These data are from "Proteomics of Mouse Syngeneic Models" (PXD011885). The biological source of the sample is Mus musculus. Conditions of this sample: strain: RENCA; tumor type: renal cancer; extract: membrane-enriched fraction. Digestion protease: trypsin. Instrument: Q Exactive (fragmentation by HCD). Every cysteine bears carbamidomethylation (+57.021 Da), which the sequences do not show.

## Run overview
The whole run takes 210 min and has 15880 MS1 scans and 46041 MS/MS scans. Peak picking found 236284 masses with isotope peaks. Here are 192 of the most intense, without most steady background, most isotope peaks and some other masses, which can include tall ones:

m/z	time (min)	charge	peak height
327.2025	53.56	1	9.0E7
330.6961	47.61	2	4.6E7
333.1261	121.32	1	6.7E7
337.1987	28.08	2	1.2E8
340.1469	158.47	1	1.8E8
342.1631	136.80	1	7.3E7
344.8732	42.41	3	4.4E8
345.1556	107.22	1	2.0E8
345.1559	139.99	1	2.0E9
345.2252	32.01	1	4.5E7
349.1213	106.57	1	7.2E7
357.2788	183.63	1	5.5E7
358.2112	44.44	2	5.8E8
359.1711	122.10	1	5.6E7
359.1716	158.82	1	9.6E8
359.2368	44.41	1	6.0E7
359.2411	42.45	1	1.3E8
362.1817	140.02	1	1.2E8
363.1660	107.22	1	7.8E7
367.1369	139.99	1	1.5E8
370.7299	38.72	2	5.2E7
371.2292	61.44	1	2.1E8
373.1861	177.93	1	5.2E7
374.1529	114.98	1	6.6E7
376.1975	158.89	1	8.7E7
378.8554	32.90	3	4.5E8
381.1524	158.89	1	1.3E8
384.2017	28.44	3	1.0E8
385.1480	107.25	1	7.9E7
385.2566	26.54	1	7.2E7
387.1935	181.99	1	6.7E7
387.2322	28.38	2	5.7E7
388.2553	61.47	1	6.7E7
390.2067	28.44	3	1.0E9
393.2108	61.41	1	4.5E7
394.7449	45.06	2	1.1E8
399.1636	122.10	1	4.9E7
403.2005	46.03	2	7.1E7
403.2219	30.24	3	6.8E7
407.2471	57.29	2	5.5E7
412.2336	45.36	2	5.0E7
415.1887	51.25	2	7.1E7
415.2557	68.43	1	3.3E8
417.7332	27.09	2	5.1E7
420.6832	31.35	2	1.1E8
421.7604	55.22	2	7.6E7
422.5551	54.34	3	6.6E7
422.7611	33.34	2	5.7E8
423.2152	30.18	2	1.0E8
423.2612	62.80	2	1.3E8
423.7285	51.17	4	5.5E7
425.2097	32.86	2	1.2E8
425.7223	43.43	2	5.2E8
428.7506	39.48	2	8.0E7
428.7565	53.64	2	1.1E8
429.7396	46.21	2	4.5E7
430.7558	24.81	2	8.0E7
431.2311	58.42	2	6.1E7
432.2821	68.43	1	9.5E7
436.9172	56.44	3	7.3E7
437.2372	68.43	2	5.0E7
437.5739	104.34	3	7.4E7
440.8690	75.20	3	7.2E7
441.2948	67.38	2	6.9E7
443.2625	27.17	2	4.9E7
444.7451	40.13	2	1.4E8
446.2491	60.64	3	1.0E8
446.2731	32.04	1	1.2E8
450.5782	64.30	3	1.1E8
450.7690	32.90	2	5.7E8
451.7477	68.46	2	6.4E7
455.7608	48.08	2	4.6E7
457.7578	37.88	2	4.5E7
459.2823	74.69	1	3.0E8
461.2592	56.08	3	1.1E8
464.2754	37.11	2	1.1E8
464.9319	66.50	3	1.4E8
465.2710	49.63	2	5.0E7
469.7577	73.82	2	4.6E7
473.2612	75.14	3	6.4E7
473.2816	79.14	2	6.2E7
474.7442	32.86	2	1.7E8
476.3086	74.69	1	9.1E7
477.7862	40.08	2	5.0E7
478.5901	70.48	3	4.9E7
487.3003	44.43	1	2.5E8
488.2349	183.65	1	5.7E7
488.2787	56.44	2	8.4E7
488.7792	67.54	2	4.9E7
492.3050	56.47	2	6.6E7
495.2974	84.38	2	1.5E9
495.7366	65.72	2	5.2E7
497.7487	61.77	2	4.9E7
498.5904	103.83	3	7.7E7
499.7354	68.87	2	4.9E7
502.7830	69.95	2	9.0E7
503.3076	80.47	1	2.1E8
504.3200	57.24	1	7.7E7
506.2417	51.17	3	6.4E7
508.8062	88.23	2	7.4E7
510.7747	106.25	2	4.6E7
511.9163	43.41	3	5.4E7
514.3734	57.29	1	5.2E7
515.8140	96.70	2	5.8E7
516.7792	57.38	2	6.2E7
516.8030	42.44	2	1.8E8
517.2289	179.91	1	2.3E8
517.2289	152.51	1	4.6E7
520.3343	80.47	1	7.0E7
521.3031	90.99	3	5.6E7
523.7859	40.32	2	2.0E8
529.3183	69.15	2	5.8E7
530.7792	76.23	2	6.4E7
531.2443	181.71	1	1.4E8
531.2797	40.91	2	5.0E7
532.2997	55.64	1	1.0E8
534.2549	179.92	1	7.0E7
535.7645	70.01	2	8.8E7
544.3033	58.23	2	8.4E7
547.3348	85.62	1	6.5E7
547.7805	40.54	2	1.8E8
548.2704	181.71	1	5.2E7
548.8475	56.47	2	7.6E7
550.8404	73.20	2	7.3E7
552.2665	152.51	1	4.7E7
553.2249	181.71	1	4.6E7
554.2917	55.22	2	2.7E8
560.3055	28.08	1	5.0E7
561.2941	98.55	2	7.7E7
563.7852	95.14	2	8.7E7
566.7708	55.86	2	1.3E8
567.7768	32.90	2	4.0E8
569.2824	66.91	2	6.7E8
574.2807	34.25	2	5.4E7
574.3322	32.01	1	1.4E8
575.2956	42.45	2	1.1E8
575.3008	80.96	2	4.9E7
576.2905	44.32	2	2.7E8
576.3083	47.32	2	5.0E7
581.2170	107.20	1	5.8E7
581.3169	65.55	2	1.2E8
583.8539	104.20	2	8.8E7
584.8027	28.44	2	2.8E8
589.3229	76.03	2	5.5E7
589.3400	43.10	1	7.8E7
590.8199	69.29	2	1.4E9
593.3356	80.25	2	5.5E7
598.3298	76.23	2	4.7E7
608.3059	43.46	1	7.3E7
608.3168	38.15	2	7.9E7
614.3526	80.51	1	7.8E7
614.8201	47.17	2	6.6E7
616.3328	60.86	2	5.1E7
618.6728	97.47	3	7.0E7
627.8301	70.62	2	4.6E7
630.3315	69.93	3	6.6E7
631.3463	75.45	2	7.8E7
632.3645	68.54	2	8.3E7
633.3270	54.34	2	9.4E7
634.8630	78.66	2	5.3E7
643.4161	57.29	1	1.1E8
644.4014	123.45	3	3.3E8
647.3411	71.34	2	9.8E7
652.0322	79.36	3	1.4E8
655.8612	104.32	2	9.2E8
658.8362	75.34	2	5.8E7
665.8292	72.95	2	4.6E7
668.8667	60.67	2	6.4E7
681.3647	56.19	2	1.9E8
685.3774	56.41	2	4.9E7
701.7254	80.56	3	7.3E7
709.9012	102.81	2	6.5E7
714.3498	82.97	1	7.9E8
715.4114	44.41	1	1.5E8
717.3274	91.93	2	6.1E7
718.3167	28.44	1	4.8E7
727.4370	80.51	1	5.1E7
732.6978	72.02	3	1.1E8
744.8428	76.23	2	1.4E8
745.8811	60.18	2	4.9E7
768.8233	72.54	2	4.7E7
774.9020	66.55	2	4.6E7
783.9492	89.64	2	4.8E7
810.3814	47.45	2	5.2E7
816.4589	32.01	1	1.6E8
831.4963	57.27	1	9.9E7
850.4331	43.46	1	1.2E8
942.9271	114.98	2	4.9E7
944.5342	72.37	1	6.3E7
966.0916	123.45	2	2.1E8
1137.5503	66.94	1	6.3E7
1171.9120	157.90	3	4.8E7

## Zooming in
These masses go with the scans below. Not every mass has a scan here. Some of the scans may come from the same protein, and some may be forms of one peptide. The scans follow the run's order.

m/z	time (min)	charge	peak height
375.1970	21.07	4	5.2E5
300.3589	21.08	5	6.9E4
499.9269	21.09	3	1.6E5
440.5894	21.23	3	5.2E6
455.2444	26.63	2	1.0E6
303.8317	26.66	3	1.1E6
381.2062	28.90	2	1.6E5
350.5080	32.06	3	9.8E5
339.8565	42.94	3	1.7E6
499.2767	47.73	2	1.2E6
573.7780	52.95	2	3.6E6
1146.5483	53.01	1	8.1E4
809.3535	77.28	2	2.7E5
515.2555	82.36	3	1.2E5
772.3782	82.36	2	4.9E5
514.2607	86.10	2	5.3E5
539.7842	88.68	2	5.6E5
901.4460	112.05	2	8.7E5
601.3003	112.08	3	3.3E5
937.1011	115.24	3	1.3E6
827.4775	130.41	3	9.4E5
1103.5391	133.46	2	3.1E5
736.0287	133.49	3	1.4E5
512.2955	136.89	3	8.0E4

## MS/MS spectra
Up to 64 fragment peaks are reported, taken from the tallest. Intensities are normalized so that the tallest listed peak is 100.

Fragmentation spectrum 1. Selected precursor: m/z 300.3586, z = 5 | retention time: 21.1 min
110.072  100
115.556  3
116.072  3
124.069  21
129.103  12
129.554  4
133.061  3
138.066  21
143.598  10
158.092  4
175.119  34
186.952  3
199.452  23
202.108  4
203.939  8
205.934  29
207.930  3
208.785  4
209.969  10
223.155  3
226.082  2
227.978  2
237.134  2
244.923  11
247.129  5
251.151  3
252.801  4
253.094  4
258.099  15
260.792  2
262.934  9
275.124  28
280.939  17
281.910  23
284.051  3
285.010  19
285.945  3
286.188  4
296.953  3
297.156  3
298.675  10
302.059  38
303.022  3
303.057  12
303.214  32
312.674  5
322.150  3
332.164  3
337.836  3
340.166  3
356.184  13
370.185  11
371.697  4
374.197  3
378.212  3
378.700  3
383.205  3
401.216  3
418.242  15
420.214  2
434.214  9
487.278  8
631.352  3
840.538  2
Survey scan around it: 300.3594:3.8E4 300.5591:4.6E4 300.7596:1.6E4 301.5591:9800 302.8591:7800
Candidate peptides:
1. HHVLHDQNVDKR (0.90)
Source protein: 2-oxoglutarate dehydrogenase complex component E1 (Ogdh, Q60597)
Explained peaks: 110.072 imm. H | 138.066 b2^2 | 143.598 y2-17^2 | 158.092 y1-17 | 175.119 y1 | 208.785 b5^3 | 223.155 int(LH-28) | 237.134 int(HV) | 247.129 b6^3 | 251.151 int(LH) | 253.094 int(HD) | 275.124 b2 | 286.188 y2-17 | 296.953 parent-17^5 | 297.156 parent-17^5 isotope | 303.214 y2 | 312.674 b5^2 | 337.836 y8^3 | 356.184 b3-18 | 370.185 b6^2 | 371.697 y6-17^2 | 374.197 b3 | 401.216 y3-17 | 418.242 y3 | 434.214 b7^2 | 487.278 b4 | 631.352 y5

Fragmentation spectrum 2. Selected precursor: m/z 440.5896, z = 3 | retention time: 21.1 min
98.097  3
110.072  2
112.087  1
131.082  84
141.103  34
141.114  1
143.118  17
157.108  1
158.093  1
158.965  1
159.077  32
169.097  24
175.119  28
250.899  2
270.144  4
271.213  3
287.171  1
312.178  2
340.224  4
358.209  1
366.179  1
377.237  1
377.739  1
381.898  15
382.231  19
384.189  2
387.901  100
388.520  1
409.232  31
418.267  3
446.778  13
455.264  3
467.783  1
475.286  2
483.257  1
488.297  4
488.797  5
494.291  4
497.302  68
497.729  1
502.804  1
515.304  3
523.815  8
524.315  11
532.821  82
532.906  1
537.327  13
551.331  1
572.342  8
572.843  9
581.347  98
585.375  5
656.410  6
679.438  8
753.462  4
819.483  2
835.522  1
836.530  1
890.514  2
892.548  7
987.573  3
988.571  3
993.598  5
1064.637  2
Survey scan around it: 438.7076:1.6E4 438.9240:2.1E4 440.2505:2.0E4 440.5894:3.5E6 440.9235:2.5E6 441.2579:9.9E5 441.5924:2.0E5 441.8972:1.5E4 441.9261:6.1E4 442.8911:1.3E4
Candidate peptides: not identified

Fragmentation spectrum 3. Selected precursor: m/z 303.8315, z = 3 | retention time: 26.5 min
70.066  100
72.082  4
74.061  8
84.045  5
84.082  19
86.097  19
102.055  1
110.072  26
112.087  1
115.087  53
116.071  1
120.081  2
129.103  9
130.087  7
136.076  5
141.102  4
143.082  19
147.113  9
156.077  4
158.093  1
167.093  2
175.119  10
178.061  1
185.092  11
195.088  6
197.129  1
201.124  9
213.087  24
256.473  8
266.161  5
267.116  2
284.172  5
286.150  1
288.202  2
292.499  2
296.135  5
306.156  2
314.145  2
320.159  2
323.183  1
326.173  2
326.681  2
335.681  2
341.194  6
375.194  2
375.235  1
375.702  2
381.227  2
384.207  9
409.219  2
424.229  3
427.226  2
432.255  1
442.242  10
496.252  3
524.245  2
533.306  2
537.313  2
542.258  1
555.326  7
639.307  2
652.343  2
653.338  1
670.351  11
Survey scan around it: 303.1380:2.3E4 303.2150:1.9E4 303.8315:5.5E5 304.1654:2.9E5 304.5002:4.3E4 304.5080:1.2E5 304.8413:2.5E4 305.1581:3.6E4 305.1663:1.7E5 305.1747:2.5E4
Candidate peptides:
1. AAPDITGHK (0.99)
Source protein: Neuroplastin (Nptn, P97300)
Explained peaks: 70.066 imm. P | 74.061 y1^2 | 84.082 imm. K-17 | 86.097 imm. L/I | 110.072 imm. H | 115.087 a2 | 129.103 y1-18 | 130.087 y1-17 | 143.082 b2 | 147.113 y1 | 167.093 int(GH-28) | 185.092 int(PD-28) | 195.088 int(GH) | 213.087 int(PD) | 256.473 y7^3 | 266.161 y2-18 | 284.172 y2 | 296.135 int(TGH) | 323.183 y3-18 | 326.173 int(PDI) | 335.681 y6^2 | 341.194 y3 | 384.207 y7^2 | 409.219 int(ITGH) | 424.229 y4-18 | 442.242 y4 | 537.313 y5-18 | 555.326 y5 | 652.343 y6-18 | 670.351 y6

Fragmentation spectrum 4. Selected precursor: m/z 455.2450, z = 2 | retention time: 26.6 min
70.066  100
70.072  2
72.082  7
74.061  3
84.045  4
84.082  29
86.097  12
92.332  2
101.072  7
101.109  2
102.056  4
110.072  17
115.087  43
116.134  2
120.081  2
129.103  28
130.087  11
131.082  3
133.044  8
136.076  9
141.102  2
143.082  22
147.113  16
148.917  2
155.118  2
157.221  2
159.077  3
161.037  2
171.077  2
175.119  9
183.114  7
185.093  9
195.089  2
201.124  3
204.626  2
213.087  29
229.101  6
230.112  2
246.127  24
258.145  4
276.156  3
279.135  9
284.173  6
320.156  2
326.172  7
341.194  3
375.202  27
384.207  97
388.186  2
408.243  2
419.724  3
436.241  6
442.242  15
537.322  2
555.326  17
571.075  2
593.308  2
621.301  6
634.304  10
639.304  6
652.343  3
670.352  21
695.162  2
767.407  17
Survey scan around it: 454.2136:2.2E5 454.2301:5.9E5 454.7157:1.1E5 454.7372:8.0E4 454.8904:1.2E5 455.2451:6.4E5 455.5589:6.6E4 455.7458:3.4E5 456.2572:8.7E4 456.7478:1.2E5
The same neutral mass as scan 3, in a different charge state and at about the same time. The peaks in common include that scan's b2, y1, y2, y3, y4, y5, y6 and y7^2.
Candidate peptides:
1. AAPDITGHK (0.99)
Source protein: Neuroplastin (Nptn, P97300)
Explained peaks: 70.066 imm. P | 74.061 imm. T | 84.082 imm. K-17 | 86.097 imm. L/I | 101.109 imm. K | 110.072 imm. H | 115.087 a2 | 129.103 y1-18 | 130.087 y1-17 | 131.082 int(TG-28) | 143.082 b2 | 147.113 y1 | 159.077 int(TG) | 185.093 int(PD-28) | 195.089 int(GH) | 213.087 int(PD) | 284.173 y2 | 326.172 int(PDI) | 341.194 y3 | 375.202 y7-18^2 | 384.207 y7^2 | 419.724 y8^2 | 442.242 y4 | 555.326 y5 | 621.301 int(PDITGH) | 652.343 y6-18 | 670.352 y6 | 767.407 y7

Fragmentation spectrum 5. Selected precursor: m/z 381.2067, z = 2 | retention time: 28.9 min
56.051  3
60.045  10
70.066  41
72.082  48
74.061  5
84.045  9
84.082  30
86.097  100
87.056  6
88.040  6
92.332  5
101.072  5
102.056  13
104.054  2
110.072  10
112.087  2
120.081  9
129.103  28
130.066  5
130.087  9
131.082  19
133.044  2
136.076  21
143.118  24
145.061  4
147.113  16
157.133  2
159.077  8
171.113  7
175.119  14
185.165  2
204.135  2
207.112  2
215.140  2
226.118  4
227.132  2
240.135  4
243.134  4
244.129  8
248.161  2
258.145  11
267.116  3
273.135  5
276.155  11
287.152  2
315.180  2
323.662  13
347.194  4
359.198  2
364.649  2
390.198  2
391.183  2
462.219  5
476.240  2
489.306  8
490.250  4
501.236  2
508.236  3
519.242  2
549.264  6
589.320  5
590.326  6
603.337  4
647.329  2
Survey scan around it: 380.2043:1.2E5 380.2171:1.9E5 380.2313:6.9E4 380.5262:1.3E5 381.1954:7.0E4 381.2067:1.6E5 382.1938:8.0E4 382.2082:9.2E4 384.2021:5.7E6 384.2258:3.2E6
Candidate peptides:
1. SALVDEK (0.99)
Source protein: Glutaredoxin-related protein 5, mitochondrial (Glrx5, Q80Y14)
Explained peaks: 60.045 a1 | 72.082 imm. V | 84.045 imm. E-18 | 84.082 imm. K-17 | 86.097 imm. L/I | 88.040 imm. D | 102.056 imm. E | 129.103 y1-18 | 130.087 y1-17 | 131.082 a2 | 147.113 y1 | 159.077 b2 | 258.145 y2-18 | 276.155 y2 | 391.183 y3 | 490.250 y4 | 603.337 y5

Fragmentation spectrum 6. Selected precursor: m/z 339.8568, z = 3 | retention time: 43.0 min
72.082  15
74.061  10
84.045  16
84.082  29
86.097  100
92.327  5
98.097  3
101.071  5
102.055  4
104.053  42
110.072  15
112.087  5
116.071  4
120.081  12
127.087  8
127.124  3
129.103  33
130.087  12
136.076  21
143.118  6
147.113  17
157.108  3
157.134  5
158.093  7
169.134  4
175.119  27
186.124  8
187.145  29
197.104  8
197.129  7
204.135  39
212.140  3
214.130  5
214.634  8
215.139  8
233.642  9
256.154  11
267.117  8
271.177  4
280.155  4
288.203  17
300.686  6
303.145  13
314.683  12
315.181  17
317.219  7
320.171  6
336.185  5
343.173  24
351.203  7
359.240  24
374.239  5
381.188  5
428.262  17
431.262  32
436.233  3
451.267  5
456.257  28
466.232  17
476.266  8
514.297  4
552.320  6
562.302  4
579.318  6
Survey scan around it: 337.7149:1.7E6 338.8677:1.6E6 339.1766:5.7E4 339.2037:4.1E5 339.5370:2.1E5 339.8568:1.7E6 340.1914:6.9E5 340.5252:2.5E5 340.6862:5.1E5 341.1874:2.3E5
Candidate peptides:
1. GRELMGGIGK (0.99)
Source protein: Reactive oxygen species modulator 1 (Romo1, P60603)
Explained peaks: 74.061 y1^2 | 84.045 imm. E-18 | 84.082 imm. K-17 | 86.097 imm. L/I | 102.055 imm. E | 104.053 imm. M | 112.087 imm. R-17 | 129.103 y1-18 | 130.087 y1-17 | 147.113 y1 | 186.124 y2-18 | 197.104 b2-17 | 204.135 y2 | 214.130 b2 | 315.181 a3 | 317.219 y3 | 343.173 b3 | 374.239 y4 | 428.262 a4 | 431.262 y5 | 456.257 b4 | 562.302 y6

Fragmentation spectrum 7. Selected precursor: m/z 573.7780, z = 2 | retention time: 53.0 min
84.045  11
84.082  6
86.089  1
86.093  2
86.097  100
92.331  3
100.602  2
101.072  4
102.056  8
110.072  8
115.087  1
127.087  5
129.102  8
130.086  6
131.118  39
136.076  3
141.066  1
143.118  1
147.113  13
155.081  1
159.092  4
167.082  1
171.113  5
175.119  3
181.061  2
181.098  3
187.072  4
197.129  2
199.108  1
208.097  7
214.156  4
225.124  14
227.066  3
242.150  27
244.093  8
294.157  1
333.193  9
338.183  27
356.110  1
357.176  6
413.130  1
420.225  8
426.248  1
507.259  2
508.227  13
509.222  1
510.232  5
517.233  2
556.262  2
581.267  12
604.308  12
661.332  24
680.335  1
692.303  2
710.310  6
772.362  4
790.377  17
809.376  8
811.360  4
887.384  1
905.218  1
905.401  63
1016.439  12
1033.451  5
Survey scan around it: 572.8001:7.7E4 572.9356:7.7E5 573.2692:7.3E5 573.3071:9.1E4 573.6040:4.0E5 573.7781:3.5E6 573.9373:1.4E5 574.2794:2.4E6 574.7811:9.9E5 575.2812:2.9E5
Candidate peptides:
1. LQDEGPSSWK (0.99)
Source protein: Acetyl-coenzyme A transporter 1 (Slc33a1, Q99J27)
Explained peaks: 84.045 imm. E-18 | 84.082 imm. K-17 | 86.097 imm. L/I | 101.072 imm. Q | 102.056 imm. E | 127.087 int(GP-28) | 129.102 y1-18 | 130.086 y1-17 | 147.113 y1 | 155.081 int(GP) | 159.092 imm. W | 187.072 int(EG) | 214.156 a2 | 225.124 b2-17 | 242.150 b2 | 244.093 int(QD) | 333.193 y2 | 357.176 b3 | 420.225 y3 | 507.259 y4 | 508.227 y9-18^2 | 517.233 y9^2 | 604.308 y5 | 661.332 y6 | 772.362 y7-18 | 790.377 y7 | 887.384 y8-18 | 905.401 y8 | 1016.439 y9-17 | 1033.451 y9

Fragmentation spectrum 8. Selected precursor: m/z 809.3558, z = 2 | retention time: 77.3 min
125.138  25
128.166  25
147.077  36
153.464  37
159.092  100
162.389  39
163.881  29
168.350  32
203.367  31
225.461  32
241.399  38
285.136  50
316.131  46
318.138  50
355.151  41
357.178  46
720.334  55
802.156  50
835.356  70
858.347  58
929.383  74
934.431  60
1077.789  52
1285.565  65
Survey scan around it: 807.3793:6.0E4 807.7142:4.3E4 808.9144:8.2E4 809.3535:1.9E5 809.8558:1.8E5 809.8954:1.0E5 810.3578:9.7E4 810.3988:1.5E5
Candidate peptides:
1. FHESDNGAAAGDLWQ (0.90)
Source protein: Protein CASP (Cux1, P70403)
Explained peaks: 147.077 y1 | 159.092 imm. W | 285.136 b2 | 316.131 y2-17 | 357.178 int(AGDL) | 858.347 b8 | 929.383 b9 | 1285.565 b13

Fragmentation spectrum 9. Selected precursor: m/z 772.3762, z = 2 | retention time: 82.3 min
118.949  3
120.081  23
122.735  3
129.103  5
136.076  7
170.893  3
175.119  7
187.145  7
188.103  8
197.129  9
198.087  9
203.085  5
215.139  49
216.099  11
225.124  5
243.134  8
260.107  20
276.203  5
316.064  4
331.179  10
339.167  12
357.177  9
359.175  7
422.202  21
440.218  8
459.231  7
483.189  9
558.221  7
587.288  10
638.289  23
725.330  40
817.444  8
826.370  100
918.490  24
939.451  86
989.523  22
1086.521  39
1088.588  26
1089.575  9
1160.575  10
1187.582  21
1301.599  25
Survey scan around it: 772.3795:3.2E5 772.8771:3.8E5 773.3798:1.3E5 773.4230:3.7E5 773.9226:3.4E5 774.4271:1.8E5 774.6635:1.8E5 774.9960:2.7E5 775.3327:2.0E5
Candidate peptides:
1. EINTFLTSGNYER (0.99)
Source protein: GPI alpha-1,2-mannosyltransferase 3 (Pigb, Q9JJQ0)
Explained peaks: 120.081 imm. F | 136.076 imm. Y | 175.119 y1 | 188.103 int(NT-28) | 198.087 int(NT-18) | 215.139 a2 | 216.099 int(NT) | 225.124 b2-18 | 243.134 b2 | 339.167 b3-18 | 357.177 b3 | 440.218 b4-18 | 587.288 b5-18 | 638.289 y5 | 826.370 y7 | 939.451 y8 | 1086.521 y9

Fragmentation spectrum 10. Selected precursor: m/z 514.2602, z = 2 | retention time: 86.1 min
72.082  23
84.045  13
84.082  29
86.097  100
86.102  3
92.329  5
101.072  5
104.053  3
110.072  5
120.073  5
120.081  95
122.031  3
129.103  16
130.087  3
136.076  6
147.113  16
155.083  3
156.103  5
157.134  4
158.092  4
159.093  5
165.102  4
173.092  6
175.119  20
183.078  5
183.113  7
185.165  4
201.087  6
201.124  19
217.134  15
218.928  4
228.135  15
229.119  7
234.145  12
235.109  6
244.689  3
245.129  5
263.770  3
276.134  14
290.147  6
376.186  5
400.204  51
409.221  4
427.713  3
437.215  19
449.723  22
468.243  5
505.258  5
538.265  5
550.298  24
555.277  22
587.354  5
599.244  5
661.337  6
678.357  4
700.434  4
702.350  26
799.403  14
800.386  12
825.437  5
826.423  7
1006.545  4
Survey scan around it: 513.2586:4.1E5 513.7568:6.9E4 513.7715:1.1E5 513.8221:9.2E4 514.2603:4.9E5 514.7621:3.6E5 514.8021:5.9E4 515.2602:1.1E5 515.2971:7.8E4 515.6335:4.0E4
Candidate peptides:
1. LDPFSSFSK (0.99)
Source protein: Protein CASP (Cux1, P70403)
Explained peaks: 84.082 imm. K-17 | 86.097 imm. L/I | 120.081 imm. F | 129.103 y1-18 | 130.087 y1-17 | 147.113 y1 | 201.124 a2 | 217.134 int(PF-28) | 229.119 b2 | 234.145 y2 | 235.109 int(FS) | 245.129 int(PF) | 400.204 y7^2 | 468.243 y4 | 505.258 parent-18^2 | 555.277 y5 | 702.350 y6 | 799.403 y7

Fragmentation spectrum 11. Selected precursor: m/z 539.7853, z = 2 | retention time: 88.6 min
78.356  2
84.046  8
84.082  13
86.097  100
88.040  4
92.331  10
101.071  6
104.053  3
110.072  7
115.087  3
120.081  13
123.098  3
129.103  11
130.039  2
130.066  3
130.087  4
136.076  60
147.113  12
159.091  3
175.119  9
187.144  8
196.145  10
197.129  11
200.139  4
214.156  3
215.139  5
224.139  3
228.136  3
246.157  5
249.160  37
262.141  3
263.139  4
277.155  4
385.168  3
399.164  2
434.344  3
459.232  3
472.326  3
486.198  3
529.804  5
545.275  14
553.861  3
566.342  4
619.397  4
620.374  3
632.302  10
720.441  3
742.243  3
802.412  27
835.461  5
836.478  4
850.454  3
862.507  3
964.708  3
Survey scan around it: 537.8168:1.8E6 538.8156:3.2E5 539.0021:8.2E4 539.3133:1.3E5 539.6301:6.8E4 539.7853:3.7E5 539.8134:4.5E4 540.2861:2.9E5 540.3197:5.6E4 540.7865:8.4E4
Candidate peptides:
1. YLGLSPWDK (0.99)
Source protein: Protein CASP (Cux1, P70403)
Explained peaks: 84.082 imm. K-17 | 86.097 imm. L/I | 88.040 imm. D | 129.103 y1-18 | 130.087 y1-17 | 136.076 imm. Y | 147.113 y1 | 159.091 imm. W | 249.160 a2 | 262.141 y2 | 277.155 b2 | 399.164 int(PWD) | 486.198 int(SPWD) | 545.275 y4 | 632.302 y5 | 802.412 y7

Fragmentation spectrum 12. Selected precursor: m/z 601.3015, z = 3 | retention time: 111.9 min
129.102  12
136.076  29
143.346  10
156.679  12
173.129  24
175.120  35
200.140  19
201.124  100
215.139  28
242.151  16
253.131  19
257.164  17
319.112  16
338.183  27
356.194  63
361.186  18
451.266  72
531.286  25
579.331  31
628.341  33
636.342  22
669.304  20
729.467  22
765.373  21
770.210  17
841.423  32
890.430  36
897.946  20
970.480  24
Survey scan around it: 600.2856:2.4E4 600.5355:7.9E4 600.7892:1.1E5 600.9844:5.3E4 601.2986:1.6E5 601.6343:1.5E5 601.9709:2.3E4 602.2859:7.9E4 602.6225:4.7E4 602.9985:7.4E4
Candidate peptides:
1. IQNIFSEEDFQLYR (0.99)
Source protein: 2-oxoglutarate and iron-dependent oxygenase domain-containing protein 3 (Ogfod3, Q9D136)
Explained peaks: 136.076 imm. Y | 175.120 y1 | 242.151 b2 | 338.183 y2 | 356.194 b3 | 451.266 y3 | 579.331 y4 | 841.423 y6

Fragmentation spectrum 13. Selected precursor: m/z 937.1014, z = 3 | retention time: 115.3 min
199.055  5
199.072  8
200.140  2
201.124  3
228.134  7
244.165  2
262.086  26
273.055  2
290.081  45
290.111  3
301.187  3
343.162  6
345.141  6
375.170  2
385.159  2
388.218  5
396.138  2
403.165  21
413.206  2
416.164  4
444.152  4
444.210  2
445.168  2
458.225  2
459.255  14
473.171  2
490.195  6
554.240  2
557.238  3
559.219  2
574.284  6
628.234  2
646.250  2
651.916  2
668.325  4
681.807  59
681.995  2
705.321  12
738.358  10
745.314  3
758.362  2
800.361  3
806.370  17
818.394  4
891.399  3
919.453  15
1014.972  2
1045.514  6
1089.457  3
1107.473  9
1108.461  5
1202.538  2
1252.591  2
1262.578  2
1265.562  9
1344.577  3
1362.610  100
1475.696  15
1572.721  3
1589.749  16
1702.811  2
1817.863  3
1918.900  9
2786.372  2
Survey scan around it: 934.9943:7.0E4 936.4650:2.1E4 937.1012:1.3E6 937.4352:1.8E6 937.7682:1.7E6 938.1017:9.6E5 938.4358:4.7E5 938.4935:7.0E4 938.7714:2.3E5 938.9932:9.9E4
Candidate peptides: not identified

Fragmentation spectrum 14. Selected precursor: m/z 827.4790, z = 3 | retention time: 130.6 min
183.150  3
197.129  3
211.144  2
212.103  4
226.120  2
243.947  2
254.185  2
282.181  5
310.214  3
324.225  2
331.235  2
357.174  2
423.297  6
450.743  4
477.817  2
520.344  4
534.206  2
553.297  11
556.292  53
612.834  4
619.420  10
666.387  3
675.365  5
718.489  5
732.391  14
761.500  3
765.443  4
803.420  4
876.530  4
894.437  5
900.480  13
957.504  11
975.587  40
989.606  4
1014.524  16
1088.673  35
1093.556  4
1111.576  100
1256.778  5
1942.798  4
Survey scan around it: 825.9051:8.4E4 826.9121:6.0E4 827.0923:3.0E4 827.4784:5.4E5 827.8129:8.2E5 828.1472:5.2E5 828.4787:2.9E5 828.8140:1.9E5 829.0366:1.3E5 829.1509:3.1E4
Candidate peptides:
1. VPLLPVVAADLPALPGGPAGGTGELAK (0.99)
Source protein: Endonuclease G, mitochondrial (Endog, O08600)
Explained peaks: 183.150 int(PL-28) | 197.129 b2 | 211.144 int(PL) | 212.103 int(PGG) | 226.120 int(GPA) | 282.181 int(LPA) | 310.214 b3 | 331.235 y3 | 423.297 b4 | 450.743 y10^2 | 553.297 int(PVVAAD) | 556.292 y13^2 | 612.834 y14^2 | 619.420 b6 | 675.365 y7 | 718.489 b7 | 732.391 y8 | 803.420 y9 | 900.480 y10 | 957.504 y11 | 975.587 b10 | 1014.524 y12 | 1088.673 b11 | 1093.556 y13-18 | 1111.576 y13

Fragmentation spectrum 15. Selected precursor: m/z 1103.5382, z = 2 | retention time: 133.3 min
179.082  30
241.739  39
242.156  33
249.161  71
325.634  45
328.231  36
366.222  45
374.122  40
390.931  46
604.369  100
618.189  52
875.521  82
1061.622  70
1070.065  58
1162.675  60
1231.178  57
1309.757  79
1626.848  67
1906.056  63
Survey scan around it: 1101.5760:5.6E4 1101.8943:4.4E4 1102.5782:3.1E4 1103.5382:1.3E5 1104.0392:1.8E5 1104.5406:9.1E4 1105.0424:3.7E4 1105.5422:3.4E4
Candidate peptides:
1. YLDGMDSDFTSVTGLLTGSVK (0.90)
Source protein: BET1-like protein (Bet1l, O35153)
Explained peaks: 249.161 a2 | 604.369 y6 | 875.521 y9 | 1061.622 y11 | 1162.675 y12 | 1309.757 y13 | 1626.848 y16

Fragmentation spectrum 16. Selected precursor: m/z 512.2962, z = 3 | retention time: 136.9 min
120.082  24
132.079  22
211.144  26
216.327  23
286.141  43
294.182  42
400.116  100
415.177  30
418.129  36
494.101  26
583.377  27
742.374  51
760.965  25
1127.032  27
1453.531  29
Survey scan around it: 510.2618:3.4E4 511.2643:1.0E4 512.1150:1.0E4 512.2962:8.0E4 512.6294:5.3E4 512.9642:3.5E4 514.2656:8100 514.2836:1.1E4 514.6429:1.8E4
Candidate peptides:
1. LLWAPLVDAVYFK (0.60)
Source protein: Acetyl-coenzyme A transporter 1 (Slc33a1, Q99J27), if the peptide is right
Explained peaks: 120.082 imm. F | 286.141 int(VDA) | 294.182 y2 | 742.374 y6

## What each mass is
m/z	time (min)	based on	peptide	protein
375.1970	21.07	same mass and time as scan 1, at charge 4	HHVLHDQNVDKR	Ogdh
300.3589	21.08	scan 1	HHVLHDQNVDKR	Ogdh
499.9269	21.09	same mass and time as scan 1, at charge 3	HHVLHDQNVDKR	Ogdh
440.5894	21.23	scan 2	no label	-
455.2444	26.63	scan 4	AAPDITGHK	Nptn
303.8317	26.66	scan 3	AAPDITGHK	Nptn
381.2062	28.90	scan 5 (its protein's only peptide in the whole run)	SALVDEK	Glrx5 (rests on one peptide)
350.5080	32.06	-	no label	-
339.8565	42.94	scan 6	GRELMGGIGK	Romo1
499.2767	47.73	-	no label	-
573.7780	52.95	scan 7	LQDEGPSSWK	Slc33a1
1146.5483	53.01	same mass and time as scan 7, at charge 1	LQDEGPSSWK	Slc33a1
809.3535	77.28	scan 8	FHESDNGAAAGDLWQ	Cux1
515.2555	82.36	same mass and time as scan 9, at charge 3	EINTFLTSGNYER	Pigb
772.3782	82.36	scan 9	EINTFLTSGNYER	Pigb
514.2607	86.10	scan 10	LDPFSSFSK	Cux1
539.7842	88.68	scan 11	YLGLSPWDK	Cux1
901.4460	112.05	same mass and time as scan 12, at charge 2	IQNIFSEEDFQLYR	Ogfod3
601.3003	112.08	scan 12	IQNIFSEEDFQLYR	Ogfod3
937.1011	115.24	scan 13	no label	-
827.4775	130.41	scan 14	VPLLPVVAADLPALPGGPAGGTGELAK	Endog
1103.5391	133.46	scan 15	YLDGMDSDFTSVTGLLTGSVK	Bet1l
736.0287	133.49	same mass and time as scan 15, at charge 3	YLDGMDSDFTSVTGLLTGSVK	Bet1l
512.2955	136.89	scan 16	LLWAPLVDAVYFK (uncertain)	Slc33a1, if the peptide is right

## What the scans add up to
- Scans 8, 10 and 11: 3 peptides of Protein CASP (Cux1, P70403). These scans cover residues 579-587, 594-602 and 664-678 of its 678 residues.